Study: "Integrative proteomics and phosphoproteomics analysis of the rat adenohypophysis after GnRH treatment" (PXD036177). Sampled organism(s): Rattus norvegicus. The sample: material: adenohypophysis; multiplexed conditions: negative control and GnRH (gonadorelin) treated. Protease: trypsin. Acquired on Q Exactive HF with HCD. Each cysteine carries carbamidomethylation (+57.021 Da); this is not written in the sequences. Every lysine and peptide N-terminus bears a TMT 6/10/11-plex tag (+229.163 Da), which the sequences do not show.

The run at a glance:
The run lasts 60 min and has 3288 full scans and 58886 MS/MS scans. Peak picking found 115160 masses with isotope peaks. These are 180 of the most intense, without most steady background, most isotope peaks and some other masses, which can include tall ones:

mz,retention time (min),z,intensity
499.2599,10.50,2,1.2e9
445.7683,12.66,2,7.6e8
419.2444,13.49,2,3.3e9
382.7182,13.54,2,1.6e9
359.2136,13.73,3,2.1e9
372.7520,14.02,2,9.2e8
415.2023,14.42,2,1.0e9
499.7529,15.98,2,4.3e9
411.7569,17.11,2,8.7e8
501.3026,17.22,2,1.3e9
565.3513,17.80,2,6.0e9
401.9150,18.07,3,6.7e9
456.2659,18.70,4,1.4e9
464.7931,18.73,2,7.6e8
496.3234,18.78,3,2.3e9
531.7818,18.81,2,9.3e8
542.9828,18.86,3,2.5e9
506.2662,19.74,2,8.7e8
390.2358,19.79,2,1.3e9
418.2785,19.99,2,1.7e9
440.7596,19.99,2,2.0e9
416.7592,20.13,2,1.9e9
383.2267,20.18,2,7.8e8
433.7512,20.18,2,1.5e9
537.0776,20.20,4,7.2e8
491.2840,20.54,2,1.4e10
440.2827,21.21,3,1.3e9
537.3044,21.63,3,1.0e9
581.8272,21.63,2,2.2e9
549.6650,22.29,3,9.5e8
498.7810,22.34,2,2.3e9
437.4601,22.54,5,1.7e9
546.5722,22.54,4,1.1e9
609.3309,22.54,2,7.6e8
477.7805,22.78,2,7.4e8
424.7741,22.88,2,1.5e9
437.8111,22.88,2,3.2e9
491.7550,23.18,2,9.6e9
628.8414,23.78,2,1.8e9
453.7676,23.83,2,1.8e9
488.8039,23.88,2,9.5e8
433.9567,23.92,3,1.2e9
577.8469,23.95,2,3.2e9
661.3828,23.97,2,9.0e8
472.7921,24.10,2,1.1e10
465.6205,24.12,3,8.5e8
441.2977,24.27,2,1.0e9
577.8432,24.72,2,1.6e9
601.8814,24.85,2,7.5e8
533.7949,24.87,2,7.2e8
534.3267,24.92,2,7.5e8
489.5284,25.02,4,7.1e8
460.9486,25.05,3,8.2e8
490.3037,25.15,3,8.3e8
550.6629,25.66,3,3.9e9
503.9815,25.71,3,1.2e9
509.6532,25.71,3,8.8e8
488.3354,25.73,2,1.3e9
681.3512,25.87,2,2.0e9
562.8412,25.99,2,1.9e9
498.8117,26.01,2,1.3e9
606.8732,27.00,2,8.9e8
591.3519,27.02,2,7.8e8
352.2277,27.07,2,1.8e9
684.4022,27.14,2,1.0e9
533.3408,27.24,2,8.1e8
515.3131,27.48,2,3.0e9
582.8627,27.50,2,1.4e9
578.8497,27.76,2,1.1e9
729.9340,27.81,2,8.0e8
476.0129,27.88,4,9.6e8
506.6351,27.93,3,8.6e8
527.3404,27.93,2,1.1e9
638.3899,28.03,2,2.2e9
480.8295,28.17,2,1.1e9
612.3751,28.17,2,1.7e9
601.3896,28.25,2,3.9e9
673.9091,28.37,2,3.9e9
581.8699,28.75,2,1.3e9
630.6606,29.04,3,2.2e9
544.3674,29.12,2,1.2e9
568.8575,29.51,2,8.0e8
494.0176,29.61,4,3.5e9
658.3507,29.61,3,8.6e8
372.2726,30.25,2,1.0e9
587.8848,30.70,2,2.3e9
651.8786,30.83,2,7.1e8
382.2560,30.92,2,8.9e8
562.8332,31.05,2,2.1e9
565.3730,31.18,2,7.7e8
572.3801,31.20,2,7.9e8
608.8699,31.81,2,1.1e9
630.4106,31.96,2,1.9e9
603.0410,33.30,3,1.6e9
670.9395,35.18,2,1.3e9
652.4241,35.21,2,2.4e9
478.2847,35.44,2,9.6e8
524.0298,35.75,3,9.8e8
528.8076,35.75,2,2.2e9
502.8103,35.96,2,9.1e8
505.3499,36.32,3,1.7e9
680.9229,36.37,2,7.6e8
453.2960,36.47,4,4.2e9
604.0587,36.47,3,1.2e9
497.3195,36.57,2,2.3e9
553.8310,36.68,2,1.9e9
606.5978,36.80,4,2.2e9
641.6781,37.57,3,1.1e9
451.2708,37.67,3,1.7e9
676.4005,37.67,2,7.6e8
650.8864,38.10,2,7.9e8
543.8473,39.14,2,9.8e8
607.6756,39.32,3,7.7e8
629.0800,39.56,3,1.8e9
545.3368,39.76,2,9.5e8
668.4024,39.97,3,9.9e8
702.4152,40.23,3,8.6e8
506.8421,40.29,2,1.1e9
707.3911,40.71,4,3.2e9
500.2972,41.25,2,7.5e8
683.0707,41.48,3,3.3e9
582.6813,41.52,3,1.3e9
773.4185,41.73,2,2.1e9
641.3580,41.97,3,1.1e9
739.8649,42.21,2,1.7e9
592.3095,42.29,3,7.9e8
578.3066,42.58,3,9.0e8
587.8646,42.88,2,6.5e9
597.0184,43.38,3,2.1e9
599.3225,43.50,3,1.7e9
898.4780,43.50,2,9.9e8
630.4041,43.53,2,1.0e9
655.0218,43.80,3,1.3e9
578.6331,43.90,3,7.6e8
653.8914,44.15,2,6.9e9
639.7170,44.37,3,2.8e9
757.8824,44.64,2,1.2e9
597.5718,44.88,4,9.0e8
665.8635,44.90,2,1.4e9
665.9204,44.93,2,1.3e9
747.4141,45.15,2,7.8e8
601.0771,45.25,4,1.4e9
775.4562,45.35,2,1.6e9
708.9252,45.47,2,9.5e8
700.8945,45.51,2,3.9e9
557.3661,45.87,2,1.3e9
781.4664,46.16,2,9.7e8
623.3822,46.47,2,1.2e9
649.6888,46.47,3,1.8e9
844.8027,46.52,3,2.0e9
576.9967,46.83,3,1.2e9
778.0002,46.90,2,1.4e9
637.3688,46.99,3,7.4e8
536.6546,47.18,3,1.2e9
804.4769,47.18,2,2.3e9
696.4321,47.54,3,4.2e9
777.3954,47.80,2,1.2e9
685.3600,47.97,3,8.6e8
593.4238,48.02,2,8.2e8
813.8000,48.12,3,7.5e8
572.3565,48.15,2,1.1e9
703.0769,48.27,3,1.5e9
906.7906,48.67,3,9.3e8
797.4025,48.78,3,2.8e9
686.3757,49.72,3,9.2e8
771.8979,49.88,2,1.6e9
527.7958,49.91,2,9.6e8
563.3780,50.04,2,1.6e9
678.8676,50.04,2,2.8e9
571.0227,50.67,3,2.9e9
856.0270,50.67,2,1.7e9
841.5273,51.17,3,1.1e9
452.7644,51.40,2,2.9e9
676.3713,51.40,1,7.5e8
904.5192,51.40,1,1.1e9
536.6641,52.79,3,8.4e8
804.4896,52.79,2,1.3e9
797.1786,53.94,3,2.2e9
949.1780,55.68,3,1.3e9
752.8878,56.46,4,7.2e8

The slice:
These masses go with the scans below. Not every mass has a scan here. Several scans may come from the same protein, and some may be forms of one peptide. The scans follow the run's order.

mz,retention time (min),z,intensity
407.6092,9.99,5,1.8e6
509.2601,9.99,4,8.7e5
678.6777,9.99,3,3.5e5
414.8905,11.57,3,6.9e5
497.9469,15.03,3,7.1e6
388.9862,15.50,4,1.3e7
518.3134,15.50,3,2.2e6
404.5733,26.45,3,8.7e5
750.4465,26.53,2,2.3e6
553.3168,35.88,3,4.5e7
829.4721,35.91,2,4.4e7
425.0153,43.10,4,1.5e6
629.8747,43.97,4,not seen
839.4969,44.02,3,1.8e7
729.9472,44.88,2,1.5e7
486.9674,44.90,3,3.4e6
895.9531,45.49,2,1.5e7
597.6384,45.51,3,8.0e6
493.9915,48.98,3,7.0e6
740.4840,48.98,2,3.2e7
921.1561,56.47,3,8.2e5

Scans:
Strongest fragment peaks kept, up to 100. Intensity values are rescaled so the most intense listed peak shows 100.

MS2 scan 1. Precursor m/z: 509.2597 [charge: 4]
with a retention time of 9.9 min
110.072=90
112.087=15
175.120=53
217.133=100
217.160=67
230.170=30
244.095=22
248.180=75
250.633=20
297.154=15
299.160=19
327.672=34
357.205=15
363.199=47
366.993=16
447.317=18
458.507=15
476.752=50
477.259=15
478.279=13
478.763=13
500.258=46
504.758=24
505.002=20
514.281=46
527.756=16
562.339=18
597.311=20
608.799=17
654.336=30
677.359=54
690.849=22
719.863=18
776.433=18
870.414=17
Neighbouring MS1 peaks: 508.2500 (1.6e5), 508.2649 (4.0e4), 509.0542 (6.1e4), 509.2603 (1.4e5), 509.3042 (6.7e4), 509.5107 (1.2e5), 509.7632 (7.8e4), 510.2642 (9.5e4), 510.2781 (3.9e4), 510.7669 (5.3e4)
Annotated peaks:
175.120  y1 +R
363.199  y3 +TS
500.258  y4 +H
250.633  y4^2
597.311  y5 +P
299.160  y5^2
654.336  y6 +G
327.672  y6^2
870.414  y8 +SE
514.281  b7^2
690.849  b10^2 +HSE
504.758  parent-18^4
505.002  parent-17^4
244.095  int. QD
110.072  imm. H
112.087  imm. R-17
230.170  whole tag
Possible identities:
1. MAVRPQDHSEGPHTSR (confidence 90%)
Protein: Receptor-type tyrosine-protein phosphatase N2 (Ptprn2, Q63475)

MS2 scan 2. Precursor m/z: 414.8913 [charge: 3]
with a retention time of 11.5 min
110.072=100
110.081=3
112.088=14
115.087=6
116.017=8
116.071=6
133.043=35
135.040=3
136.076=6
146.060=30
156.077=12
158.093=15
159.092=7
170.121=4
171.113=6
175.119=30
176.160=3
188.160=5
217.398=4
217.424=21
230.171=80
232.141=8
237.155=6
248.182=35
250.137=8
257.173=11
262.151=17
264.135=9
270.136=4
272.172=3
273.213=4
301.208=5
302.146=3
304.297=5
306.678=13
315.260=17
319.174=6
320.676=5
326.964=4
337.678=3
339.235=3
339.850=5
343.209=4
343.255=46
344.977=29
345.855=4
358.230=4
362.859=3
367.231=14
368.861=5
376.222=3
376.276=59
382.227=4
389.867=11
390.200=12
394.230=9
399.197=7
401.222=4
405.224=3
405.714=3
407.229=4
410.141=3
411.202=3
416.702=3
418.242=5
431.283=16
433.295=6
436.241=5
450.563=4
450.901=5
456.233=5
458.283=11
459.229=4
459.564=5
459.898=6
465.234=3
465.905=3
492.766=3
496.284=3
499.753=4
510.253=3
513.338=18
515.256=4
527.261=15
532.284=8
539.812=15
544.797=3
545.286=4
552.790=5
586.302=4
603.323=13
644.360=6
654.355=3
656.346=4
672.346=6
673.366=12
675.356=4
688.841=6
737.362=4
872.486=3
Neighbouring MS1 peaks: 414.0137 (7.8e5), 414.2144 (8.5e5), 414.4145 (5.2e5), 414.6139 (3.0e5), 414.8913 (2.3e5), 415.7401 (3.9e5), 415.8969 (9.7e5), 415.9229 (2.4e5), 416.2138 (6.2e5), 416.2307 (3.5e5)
Annotated peaks:
175.119  y1 +R
262.151  y2 +S
319.174  y3 +G
418.242  y4 +V
532.284  y5 +N
603.323  y6 +A
367.231  b1 +H
527.261  b2 +C
264.135  b2^2
320.676  b3^2 +I
158.093  y1-17
302.146  y3-17
515.256  y5-17
586.302  y6-17
339.235  a1
110.072  imm. H
112.088  imm. R-17
133.043  imm. C(cam)
230.171  whole tag
Possible identities:
1. HCIANVGSR (confidence 99%)
Protein: AP-2 complex subunit alpha-2 (Ap2a2, P18484)

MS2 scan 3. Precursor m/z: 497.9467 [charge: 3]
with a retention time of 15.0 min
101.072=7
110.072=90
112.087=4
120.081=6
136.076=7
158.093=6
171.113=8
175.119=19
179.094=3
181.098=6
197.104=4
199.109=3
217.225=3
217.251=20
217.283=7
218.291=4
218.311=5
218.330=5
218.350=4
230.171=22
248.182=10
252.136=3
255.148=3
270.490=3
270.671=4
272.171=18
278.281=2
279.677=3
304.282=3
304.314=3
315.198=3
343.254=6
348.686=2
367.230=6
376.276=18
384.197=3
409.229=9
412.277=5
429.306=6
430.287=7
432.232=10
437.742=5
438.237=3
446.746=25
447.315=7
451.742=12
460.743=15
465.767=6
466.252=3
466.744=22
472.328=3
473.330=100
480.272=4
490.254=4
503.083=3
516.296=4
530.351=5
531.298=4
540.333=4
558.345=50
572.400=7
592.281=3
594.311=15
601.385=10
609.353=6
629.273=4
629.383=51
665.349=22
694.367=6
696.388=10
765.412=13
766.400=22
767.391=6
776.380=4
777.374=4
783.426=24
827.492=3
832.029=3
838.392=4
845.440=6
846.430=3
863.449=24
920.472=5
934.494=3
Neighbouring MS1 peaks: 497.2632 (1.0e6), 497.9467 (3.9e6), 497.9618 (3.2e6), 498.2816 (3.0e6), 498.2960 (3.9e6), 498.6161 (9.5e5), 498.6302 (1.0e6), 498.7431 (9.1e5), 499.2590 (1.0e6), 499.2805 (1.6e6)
Annotated peaks:
175.119  y1 +R
272.171  y2 +P
409.229  y3 +H
480.272  y4 +A
594.311  y5 +N
665.349  y6 +A
766.400  y7 +T
863.449  y8 +P
432.232  y8^2
934.494  y9 +A
343.254  b1 +L
430.287  b2 +S
558.345  b3 +Q
629.383  b4 +A
827.492  b6 +PT
158.093  y1-17
255.148  y2-17
845.440  y8-18
846.430  y8-17
412.277  b2-18
540.333  b3-18
530.351  a3
601.385  a4
171.113  int. PT-28
181.098  int. PT-18
199.109  int. PT
592.281  int. PTANAH
101.072  imm. Q
110.072  imm. H
112.087  imm. R-17
230.171  whole tag
Possible identities:
1. LSQAPTANAHPR (confidence 99%)
Protein: Receptor-type tyrosine-protein phosphatase N2 (Ptprn2, Q63475)

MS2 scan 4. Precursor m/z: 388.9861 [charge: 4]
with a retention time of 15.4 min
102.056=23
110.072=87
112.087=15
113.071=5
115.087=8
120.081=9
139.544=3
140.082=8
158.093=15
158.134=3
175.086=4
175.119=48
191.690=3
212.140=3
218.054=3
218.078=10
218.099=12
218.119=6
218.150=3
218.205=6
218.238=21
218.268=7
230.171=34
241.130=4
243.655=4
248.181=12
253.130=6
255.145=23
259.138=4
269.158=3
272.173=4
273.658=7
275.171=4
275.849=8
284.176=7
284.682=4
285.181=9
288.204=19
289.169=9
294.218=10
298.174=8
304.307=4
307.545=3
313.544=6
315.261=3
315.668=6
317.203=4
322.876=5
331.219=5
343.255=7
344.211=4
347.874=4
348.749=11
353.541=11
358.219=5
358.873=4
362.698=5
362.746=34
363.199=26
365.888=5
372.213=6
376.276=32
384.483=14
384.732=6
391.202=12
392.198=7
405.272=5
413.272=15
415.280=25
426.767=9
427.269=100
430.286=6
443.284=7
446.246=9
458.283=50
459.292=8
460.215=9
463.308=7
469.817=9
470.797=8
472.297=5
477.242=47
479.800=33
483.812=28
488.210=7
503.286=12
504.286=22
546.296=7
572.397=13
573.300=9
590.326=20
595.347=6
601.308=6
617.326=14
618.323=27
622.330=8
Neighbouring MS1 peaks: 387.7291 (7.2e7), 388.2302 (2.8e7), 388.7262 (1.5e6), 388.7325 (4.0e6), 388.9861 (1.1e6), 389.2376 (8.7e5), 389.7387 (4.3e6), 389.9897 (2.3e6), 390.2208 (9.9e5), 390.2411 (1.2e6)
Annotated peaks:
376.276  y1 +K
572.397  y3 +PV
415.280  y5^2 +TR
479.800  y6^2 +E
365.888  y7^3 +H
343.255  b1 +I
458.283  b2 +D
595.347  b3 +H
298.174  b3^2
362.698  b4^2 +E
470.797  y6-18^2
289.169  b3-18^2
315.261  a1
430.286  a2
384.483  parent-18^4
384.732  parent-17^4
102.056  imm. E
110.072  imm. H
112.087  imm. R-17
230.171  whole tag
Possible identities:
1. IDHETRPVK (confidence 98%)
Protein: Receptor-type tyrosine-protein phosphatase N2 (Ptprn2, Q63475)

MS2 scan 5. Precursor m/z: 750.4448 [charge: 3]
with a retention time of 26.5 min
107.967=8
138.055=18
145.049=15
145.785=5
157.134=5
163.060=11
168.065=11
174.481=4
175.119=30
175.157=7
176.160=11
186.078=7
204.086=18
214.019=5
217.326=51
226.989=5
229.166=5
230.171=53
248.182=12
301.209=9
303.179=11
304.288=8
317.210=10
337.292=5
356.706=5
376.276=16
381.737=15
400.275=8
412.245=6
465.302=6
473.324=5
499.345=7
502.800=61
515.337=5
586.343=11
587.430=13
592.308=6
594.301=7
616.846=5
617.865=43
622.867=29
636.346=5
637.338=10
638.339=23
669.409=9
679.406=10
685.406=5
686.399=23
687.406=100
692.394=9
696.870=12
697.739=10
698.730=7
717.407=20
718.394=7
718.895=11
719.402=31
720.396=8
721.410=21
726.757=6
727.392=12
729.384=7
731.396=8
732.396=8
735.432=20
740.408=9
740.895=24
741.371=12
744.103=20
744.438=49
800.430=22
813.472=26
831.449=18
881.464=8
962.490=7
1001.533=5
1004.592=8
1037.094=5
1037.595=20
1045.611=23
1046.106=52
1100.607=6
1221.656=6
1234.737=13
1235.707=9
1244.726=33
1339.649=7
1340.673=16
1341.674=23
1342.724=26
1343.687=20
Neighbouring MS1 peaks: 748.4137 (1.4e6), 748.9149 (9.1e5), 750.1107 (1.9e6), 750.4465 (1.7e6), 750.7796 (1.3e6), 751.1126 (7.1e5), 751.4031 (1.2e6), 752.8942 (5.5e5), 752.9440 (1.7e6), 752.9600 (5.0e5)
Annotated peaks:
175.119  y1 +R
381.737  y4^2 +ETK
1004.592  y6 +LE
502.800  y6^2
831.449  y13^2
587.430  b1 +K
1244.726  b8
622.867  b8^2
679.406  b9^2 +L
1037.595  b13^2
744.103  parent-18^3
744.438  parent-17^3
230.171  whole tag
Possible identities:
1. KGPSTVTDLEETKR picked at isotope +1 (confidence 99%)
Protein: AP-2 complex subunit alpha-2 (Ap2a2, P18484)

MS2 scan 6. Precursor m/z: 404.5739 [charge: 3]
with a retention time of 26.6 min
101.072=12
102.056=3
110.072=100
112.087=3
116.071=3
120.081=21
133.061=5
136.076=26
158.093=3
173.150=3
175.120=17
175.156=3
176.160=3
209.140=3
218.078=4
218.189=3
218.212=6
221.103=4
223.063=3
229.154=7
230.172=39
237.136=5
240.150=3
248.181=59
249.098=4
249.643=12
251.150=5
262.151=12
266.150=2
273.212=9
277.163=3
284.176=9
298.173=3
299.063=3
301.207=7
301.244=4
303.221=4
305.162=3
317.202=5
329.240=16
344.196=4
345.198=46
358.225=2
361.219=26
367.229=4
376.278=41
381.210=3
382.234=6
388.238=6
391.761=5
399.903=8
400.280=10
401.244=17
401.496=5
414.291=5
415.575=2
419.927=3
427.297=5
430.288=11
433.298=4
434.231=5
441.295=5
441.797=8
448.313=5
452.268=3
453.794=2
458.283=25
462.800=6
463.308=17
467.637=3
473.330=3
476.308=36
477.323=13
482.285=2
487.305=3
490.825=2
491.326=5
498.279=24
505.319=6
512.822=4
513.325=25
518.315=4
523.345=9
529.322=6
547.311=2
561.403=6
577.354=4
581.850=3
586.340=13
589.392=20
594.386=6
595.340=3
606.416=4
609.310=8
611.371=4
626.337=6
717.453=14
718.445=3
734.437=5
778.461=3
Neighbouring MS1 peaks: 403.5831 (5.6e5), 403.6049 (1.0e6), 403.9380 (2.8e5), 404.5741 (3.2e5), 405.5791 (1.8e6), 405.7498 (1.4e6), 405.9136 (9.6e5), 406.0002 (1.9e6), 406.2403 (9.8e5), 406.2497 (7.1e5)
Annotated peaks:
376.278  y1 +K
463.308  y2 +S
301.207  b1 +A
414.291  b2 +L
529.322  b3 +D
586.340  b4 +G
273.212  a1
136.076  imm. Y
230.172  whole tag
Possible identities:
1. ALDGYSK (confidence 90%)
Protein: AP-2 complex subunit alpha-2 (Ap2a2, P18484)

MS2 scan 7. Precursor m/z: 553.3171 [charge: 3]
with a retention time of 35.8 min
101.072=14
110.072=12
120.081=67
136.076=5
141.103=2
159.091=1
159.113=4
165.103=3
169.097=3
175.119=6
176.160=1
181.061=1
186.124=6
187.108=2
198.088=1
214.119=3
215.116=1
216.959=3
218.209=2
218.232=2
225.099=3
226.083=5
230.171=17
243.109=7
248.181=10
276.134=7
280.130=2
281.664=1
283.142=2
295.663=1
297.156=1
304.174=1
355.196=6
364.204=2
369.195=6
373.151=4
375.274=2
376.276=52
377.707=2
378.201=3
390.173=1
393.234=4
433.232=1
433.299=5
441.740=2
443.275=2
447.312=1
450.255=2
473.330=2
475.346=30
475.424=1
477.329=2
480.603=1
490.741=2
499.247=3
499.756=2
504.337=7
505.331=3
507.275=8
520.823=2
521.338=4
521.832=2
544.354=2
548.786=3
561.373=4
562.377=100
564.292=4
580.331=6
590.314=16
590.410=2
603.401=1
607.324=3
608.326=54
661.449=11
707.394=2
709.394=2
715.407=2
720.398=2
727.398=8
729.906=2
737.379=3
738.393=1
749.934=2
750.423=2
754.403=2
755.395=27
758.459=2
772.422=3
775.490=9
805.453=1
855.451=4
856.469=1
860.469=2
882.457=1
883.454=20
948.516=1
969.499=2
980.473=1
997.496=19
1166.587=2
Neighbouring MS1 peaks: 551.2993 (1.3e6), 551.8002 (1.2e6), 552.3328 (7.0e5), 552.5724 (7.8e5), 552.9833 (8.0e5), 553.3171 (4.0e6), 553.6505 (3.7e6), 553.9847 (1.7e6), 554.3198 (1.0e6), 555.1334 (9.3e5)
Annotated peaks:
376.276  y1 +K
475.346  y2 +V
562.377  y3 +S
661.449  y4 +V
775.490  y5 +N
393.234  b1 +Y
450.255  b2 +G
507.275  b3 +G
608.326  b4 +T
755.395  b5 +F
883.454  b6 +Q
997.496  b7 +N
758.459  y5-17
443.275  y6-18^2
590.314  b4-18
737.379  b5-18
980.473  b7-17
580.331  a4
727.398  a5
969.499  a7
159.113  int. VS-28
169.097  int. VS-18
186.124  int. NV-28
187.108  int. VS
214.119  int. NV
215.116  int. QN-28
243.109  int. QN
276.134  int. FQ
101.072  imm. Q
120.081  imm. F
136.076  imm. Y
230.171  whole tag
Possible identities:
1. YGGTFQNVSVK (confidence 99%)
Protein: AP-2 complex subunit alpha-2 (Ap2a2, P18484)

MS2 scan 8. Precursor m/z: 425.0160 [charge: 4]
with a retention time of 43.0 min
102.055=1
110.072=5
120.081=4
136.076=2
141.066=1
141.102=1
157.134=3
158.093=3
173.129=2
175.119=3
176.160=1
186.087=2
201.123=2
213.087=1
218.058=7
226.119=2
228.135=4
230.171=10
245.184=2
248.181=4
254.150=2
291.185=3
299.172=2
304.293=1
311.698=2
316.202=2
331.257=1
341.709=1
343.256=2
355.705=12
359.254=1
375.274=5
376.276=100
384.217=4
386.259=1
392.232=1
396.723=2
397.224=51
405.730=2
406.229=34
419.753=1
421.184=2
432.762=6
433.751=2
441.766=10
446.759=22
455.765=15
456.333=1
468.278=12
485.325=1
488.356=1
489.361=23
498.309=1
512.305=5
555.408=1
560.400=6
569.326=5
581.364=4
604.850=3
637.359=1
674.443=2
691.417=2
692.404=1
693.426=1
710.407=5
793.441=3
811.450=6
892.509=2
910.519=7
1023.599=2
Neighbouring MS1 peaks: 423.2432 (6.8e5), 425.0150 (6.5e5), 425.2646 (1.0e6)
Annotated peaks:
376.276  y1 +K
489.361  y2 +L
245.184  y2^2
560.400  y3 +A
674.443  y4 +N
468.278  b2 +TH
581.364  b3 +I
291.185  b3^2
710.407  b4 +E
355.705  b4^2
811.450  b5 +T
406.229  b5^2
910.519  b6 +V
455.765  b6^2
1023.599  b7 +I
512.305  b7^2
569.326  b8^2 +N
604.850  b9^2 +A
359.254  y1-17
485.325  y7-18^2
692.404  b4-18
793.441  b5-18
397.224  b5-18^2
892.509  b6-18
446.759  b6-18^2
158.093  int. NA-28
173.129  int. TV-28
186.087  int. NA
201.123  int. TV
228.135  int. IN
299.172  int. INA
102.055  imm. E
110.072  imm. H
230.171  whole tag
Possible identities:
1. THIETVINALK (confidence 99%)
Protein: AP-2 complex subunit alpha-2 (Ap2a2, P18484)

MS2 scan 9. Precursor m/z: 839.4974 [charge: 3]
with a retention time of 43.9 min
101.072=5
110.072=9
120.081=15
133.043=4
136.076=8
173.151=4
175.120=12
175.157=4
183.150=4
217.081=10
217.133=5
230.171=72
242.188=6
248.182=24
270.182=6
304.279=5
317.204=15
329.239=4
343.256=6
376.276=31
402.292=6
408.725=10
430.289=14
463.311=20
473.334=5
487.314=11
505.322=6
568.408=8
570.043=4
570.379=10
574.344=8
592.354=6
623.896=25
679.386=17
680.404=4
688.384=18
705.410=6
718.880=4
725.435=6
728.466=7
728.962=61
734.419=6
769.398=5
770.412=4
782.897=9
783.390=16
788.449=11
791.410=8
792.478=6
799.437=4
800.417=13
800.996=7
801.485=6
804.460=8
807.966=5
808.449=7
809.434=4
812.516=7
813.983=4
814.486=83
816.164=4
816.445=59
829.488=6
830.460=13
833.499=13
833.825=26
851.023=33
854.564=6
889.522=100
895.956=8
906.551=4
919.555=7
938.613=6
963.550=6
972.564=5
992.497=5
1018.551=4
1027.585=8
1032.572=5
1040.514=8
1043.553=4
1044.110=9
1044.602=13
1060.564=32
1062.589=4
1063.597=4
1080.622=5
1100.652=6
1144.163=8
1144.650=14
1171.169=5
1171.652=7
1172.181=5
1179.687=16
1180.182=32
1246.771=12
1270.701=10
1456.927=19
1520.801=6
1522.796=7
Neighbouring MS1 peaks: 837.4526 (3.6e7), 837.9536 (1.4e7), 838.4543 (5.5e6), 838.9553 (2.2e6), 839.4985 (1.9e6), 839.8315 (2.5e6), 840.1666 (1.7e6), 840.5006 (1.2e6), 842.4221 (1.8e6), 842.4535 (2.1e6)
Annotated peaks:
376.276  y1 +K
463.311  y2 +S
592.354  y3 +E
679.386  y4 +S
792.478  y5 +L
889.522  y6 +P
1246.771  y7 +K
623.896  y7^2
1456.927  y9 +PI
728.962  y9^2
851.023  y11^2 +PF
1044.110  y15^2
1100.652  y16^2 +I
317.204  b1 +S
430.289  b2 +I
487.314  b3 +G
574.344  b4 +S
688.384  b5 +N
816.445  b6 +Q
1060.564  b8 +PF
1270.701  b10 +PI
814.486  b11^2 +K
919.555  b13^2 +PL
1027.585  b15^2 +SE
906.551  y12-17^2
963.550  y13-17^2
1043.553  b8-17
1062.589  b16-17^2
402.292  a2
788.449  a6
1032.572  a8
833.499  parent-18^3
833.825  parent-17^3
217.081  int. SE
568.408  int. PIK
101.072  imm. Q
120.081  imm. F
230.171  whole tag
Possible identities:
1. SIGSNQPFPIKPLSESK (confidence 99%)
Protein: Palmitoyltransferase (Zdhhc20, E9PT74)

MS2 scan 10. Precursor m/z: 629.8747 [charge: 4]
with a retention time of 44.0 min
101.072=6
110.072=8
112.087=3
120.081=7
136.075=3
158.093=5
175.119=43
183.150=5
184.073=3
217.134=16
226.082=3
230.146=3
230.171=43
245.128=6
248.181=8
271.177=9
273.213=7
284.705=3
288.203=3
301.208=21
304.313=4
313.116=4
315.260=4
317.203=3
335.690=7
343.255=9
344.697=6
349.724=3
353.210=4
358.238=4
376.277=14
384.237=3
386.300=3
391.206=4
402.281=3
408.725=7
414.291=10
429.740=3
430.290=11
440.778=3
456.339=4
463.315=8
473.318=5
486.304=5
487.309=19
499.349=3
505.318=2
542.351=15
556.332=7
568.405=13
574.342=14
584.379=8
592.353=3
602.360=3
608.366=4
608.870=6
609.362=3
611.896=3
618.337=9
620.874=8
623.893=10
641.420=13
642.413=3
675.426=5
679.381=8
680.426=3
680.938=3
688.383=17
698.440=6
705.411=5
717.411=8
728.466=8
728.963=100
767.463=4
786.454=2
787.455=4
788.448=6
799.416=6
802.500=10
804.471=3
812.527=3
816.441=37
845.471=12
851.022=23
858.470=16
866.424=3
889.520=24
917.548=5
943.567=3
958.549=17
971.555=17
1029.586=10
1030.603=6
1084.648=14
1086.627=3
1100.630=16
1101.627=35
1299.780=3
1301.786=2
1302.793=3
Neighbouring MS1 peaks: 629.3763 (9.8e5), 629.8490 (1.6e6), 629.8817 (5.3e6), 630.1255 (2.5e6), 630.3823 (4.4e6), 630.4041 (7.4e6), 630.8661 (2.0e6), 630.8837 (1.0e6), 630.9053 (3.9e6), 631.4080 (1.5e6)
Same neutral mass as scan 9, in a different charge state and at about the same time. Shared peaks include that scan's b6, y1, y3, y4, y6, y7^2, y9^2 and y11^2.
Annotated peaks:
376.277  y1 +K
592.353  y3 +ES
679.381  y4 +S
889.520  y6 +PL
623.893  y7^2 +K
728.963  y9^2 +PI
486.304  y9^3
802.500  y10^2 +F
851.022  y11^2 +P
317.203  b1 +S
430.290  b2 +I
487.309  b3 +G
574.342  b4 +S
688.383  b5 +N
816.441  b6 +Q
556.332  b4-18
799.416  b6-17
788.448  a6
568.405  int. PIK
812.527  int. PFPIK
101.072  imm. Q
120.081  imm. F
230.171  whole tag
Possible identities:
1. SIGSNQPFPIKPLSESK (confidence 99%)
Protein: Palmitoyltransferase (Zdhhc20, E9PT74)

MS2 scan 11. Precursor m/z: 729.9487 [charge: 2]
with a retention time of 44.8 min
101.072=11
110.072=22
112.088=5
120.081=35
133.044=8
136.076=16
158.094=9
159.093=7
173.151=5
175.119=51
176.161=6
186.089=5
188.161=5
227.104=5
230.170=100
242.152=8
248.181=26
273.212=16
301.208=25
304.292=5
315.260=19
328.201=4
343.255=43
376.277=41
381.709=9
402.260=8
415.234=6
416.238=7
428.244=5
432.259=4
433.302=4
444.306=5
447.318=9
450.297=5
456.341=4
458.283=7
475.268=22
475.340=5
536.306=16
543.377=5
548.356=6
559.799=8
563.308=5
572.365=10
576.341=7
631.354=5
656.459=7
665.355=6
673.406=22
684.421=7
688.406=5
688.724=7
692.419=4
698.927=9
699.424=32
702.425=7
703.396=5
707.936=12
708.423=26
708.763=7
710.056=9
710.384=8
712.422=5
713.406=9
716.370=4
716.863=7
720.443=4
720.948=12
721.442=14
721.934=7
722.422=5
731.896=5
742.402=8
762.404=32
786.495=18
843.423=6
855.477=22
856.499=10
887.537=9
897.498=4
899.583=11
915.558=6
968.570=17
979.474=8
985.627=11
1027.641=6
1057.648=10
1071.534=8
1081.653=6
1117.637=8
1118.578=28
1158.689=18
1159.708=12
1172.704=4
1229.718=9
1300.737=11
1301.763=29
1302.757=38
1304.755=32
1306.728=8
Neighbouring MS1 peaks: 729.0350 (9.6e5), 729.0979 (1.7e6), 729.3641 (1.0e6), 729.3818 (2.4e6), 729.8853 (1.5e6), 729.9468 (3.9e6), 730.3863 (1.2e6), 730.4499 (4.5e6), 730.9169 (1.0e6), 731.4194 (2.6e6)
Annotated peaks:
175.119  y1 +R
432.259  y4 +SGI
887.537  y8
1057.648  y10 +GL
1158.689  y11 +T
301.208  b1 +A
402.260  b2 +T
572.365  b4 +GL
673.406  b5 +T
786.495  b6 +I
899.583  b7 +L
1027.641  b8 +Q
158.094  y1-17
328.201  y3-17
415.234  y4-17
273.212  a1
720.948  parent-18^2
721.442  parent-17^2
101.072  imm. Q
112.088  imm. R-17
230.170  whole tag
Possible identities:
1. ATGLTILQSGIR (confidence 99%)
Protein: Receptor-type tyrosine-protein phosphatase N2 (Ptprn2, Q63475)

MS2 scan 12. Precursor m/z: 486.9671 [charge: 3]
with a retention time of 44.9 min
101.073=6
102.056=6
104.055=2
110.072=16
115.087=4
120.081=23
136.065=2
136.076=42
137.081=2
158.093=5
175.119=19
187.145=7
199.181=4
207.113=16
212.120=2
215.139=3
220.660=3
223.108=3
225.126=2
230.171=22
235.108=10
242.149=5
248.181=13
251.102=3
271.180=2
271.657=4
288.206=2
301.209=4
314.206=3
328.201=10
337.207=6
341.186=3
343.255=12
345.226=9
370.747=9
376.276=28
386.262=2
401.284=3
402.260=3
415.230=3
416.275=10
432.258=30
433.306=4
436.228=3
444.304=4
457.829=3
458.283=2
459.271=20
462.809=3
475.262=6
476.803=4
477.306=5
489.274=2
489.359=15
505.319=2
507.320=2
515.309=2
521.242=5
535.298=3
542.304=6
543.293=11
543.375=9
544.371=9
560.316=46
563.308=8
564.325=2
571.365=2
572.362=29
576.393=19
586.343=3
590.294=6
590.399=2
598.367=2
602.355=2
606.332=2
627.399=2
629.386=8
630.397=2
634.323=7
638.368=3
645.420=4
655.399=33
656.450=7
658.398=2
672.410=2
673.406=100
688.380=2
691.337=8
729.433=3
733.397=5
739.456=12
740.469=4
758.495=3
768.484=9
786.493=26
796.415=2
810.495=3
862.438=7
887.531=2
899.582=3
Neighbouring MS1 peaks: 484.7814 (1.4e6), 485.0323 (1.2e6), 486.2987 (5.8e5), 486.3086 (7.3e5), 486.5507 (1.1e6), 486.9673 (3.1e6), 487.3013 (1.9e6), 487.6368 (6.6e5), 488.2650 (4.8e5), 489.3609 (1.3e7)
Same neutral mass as scan 11, in a different charge state and at about the same time. Recurring here: scan 11's b2, b4, b5, b6, b7, y1, y4 and y8.
Annotated peaks:
175.119  y1 +R
288.206  y2 +I
345.226  y3 +G
432.258  y4 +S
560.316  y5 +Q
337.207  y6^2 +L
887.531  y8 +TI
301.209  b1 +A
402.260  b2 +T
459.271  b3 +G
572.362  b4 +L
673.406  b5 +T
786.493  b6 +I
899.582  b7 +L
158.093  y1-17
271.180  y2-17
328.201  y3-17
415.230  y4-17
542.304  y5-18
543.293  y5-17
271.657  y5-18^2
655.399  b5-18
768.484  b6-18
544.371  a4
645.420  a5
758.495  a6
187.145  int. LT-28
215.139  int. LT
242.149  int. LQ
230.171  whole tag
Possible identities:
1. ATGLTILQSGIR (confidence 99%)
Protein: Receptor-type tyrosine-protein phosphatase N2 (Ptprn2, Q63475)

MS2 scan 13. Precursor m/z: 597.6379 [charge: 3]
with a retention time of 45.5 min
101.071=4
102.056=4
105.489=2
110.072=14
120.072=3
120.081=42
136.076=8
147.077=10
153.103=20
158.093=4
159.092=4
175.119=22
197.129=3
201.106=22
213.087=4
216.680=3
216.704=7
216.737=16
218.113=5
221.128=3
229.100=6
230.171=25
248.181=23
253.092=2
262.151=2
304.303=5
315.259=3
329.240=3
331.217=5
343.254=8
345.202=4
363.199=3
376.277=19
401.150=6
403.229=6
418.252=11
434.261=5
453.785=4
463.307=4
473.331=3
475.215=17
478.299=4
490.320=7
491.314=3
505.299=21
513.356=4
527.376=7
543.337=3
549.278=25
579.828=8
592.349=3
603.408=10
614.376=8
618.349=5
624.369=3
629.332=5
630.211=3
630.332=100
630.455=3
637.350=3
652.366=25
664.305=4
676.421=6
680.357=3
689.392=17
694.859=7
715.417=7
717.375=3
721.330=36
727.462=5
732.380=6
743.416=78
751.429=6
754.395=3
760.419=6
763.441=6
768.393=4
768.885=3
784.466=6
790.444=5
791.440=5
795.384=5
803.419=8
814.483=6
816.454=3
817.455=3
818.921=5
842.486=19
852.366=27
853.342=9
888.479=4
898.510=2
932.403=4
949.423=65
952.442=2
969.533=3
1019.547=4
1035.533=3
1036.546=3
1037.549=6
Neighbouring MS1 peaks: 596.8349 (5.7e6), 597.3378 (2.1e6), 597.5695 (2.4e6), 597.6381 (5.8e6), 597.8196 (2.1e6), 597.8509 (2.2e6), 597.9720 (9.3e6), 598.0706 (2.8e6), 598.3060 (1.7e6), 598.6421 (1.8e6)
Annotated peaks:
175.119  y1 +R
262.151  y2 +S
363.199  y3 +T
549.278  y4 +W
664.305  y5 +D
721.330  y6 +G
852.366  y7 +M
949.423  y8 +P
475.215  y8^2
331.217  b1 +T
418.252  b2 +S
630.332  b4 +PD
743.416  b5 +L
842.486  b6 +V
158.093  y1-17
932.403  y8-17
715.417  a5
197.129  int. VP
201.106  int. PM-28
213.087  int. PD
229.100  int. PM
401.150  int. PMGD
159.092  imm. W
230.171  whole tag
Possible identities:
1. TSPDLVPMGDWTSR (confidence 99%)
Protein: AP-2 complex subunit alpha-2 (Ap2a2, P18484)
Probable co-eluting peptide: SVMAAAQVAGLNCLR/3 at m/z 597.33, with b4 618.349, b5 689.392, y6 732.380, b6 760.419, y7 803.419, b7 888.479

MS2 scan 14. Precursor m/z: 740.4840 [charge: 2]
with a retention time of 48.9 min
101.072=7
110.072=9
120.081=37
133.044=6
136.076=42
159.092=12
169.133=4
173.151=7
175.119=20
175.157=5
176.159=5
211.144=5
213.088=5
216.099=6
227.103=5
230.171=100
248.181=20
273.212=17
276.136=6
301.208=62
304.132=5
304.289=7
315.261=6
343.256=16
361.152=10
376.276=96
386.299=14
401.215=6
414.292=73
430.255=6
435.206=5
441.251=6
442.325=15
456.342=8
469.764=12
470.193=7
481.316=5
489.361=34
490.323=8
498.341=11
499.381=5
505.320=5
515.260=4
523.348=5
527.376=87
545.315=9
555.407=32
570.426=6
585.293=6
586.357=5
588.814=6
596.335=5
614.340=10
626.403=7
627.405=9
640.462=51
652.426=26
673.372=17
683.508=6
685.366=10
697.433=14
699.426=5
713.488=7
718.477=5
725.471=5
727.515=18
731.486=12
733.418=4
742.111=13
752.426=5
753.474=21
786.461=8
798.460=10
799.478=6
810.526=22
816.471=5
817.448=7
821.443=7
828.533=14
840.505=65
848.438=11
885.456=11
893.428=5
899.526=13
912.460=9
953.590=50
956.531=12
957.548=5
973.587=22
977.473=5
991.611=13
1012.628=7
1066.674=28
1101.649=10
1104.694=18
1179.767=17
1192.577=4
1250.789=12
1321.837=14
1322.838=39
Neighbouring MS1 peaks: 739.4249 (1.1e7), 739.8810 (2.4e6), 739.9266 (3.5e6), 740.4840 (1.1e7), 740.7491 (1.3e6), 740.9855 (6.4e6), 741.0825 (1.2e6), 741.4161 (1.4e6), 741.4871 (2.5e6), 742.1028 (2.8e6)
Annotated peaks:
376.276  y1 +K
489.361  y2 +I
652.426  y3 +Y
753.474  y4 +T
840.505  y5 +S
953.590  y6 +L
1066.674  y7 +L
1179.767  y8 +L
301.208  b1 +A
414.292  b2 +L
527.376  b3 +L
640.462  b4 +L
991.611  b7 +STY
1104.694  b8 +I
810.526  b6-18
973.587  b7-18
273.212  a1
386.299  a2
499.381  a3
136.076  imm. Y
230.171  whole tag
Possible identities:
1. ALLLSTYIK (confidence 99%)
Protein: AP-2 complex subunit alpha-2 (Ap2a2, P18484)

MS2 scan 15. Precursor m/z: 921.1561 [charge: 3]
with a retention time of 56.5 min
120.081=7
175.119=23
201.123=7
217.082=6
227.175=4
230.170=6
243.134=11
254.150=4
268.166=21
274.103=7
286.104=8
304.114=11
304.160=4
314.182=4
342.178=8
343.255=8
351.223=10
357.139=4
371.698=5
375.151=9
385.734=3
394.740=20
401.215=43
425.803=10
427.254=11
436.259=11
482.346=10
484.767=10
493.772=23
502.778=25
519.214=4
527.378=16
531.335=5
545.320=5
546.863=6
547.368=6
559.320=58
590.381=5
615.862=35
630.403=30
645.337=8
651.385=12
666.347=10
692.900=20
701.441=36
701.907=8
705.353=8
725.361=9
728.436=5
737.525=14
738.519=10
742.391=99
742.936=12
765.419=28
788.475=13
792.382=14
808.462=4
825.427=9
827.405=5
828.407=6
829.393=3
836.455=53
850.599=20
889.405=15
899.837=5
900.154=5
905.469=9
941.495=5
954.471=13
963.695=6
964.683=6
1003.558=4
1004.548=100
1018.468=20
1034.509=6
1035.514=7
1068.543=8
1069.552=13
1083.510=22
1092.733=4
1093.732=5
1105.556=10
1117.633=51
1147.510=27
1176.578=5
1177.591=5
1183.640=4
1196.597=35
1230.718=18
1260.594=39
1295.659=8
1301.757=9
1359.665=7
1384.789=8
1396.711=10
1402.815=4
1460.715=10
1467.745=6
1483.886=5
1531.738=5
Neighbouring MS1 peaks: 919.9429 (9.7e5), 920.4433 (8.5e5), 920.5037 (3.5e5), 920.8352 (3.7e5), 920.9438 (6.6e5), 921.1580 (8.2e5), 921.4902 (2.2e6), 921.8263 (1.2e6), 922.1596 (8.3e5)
Annotated peaks:
175.119  y1 +R
304.160  y2 +E
401.215  y3 +P
645.337  y5 +PF
742.391  y6 +P
371.698  y6^2
1018.468  y8 +EM(ox)
1147.510  y9 +E
1260.594  y10 +L
1359.665  y11 +V
1460.715  y12 +T
1531.738  y13 +A
343.255  b1 +L
531.335  b3 +ST
630.403  b4 +V
701.441  b5 +A
788.475  b6 +S
1004.548  b8 +TD
1117.633  b9 +I
1230.718  b10 +L
1301.757  b11 +A
725.361  y6-17
825.427  y7-64
954.471  y8-64
1083.510  y9-64
1196.597  y10-64
1295.659  y11-64
1396.711  y12-64
1467.745  y13-64
1384.789  b12-18
201.123  int. TV
217.082  int. TD
227.175  int. IL
243.134  int. LE
286.104  int. STD-18
304.114  int. STD
375.151  int. ASTD
519.214  int. LEEM(ox)
120.081  imm. F
230.170  whole tag
Possible identities:
1. LSTVASTDILATVLEEM(ox)PPFPER (confidence 99%)
Protein: AP-2 complex subunit alpha-2 (Ap2a2, P18484)

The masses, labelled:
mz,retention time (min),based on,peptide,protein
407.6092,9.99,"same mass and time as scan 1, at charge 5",MAVRPQDHSEGPHTSR,Ptprn2
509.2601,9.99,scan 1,MAVRPQDHSEGPHTSR,Ptprn2
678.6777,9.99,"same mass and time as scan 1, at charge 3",MAVRPQDHSEGPHTSR,Ptprn2
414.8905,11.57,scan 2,HCIANVGSR,Ap2a2
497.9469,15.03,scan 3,LSQAPTANAHPR,Ptprn2
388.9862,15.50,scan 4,IDHETRPVK,Ptprn2
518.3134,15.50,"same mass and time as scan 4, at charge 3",IDHETRPVK,Ptprn2
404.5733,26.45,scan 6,ALDGYSK,Ap2a2
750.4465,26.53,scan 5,KGPSTVTDLEETKR picked at isotope +1,Ap2a2
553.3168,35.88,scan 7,YGGTFQNVSVK,Ap2a2
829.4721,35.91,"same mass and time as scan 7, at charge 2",YGGTFQNVSVK,Ap2a2
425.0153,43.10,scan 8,THIETVINALK,Ap2a2
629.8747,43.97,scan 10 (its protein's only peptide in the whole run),SIGSNQPFPIKPLSESK,Zdhhc20 (rests on one peptide)
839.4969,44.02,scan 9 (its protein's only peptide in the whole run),SIGSNQPFPIKPLSESK,Zdhhc20 (rests on one peptide)
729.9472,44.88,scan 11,ATGLTILQSGIR,Ptprn2
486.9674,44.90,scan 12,ATGLTILQSGIR,Ptprn2
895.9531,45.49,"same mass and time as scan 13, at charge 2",TSPDLVPMGDWTSR,Ap2a2
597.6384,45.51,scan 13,TSPDLVPMGDWTSR,Ap2a2
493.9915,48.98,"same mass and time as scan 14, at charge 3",ALLLSTYIK,Ap2a2
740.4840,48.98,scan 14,ALLLSTYIK,Ap2a2
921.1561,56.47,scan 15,LSTVASTDILATVLEEM(ox)PPFPER,Ap2a2

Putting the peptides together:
- Scans 1, 3, 4, 11 and 12: 4 peptides of Receptor-type tyrosine-protein phosphatase N2 (Ptprn2, Q63475). These scans cover residues 160-180, 573-584 and 663-678 of its 1004 residues.
- Scans 2, 5, 6, 7, 8, 13, 14 and 15: 8 peptides of AP-2 complex subunit alpha-2 (Ap2a2, P18484). These scans cover residues 49-55, 133-141, 178-191, 367-377, 538-546, 585-607, 619-632 and 807-817 of its 938 residues.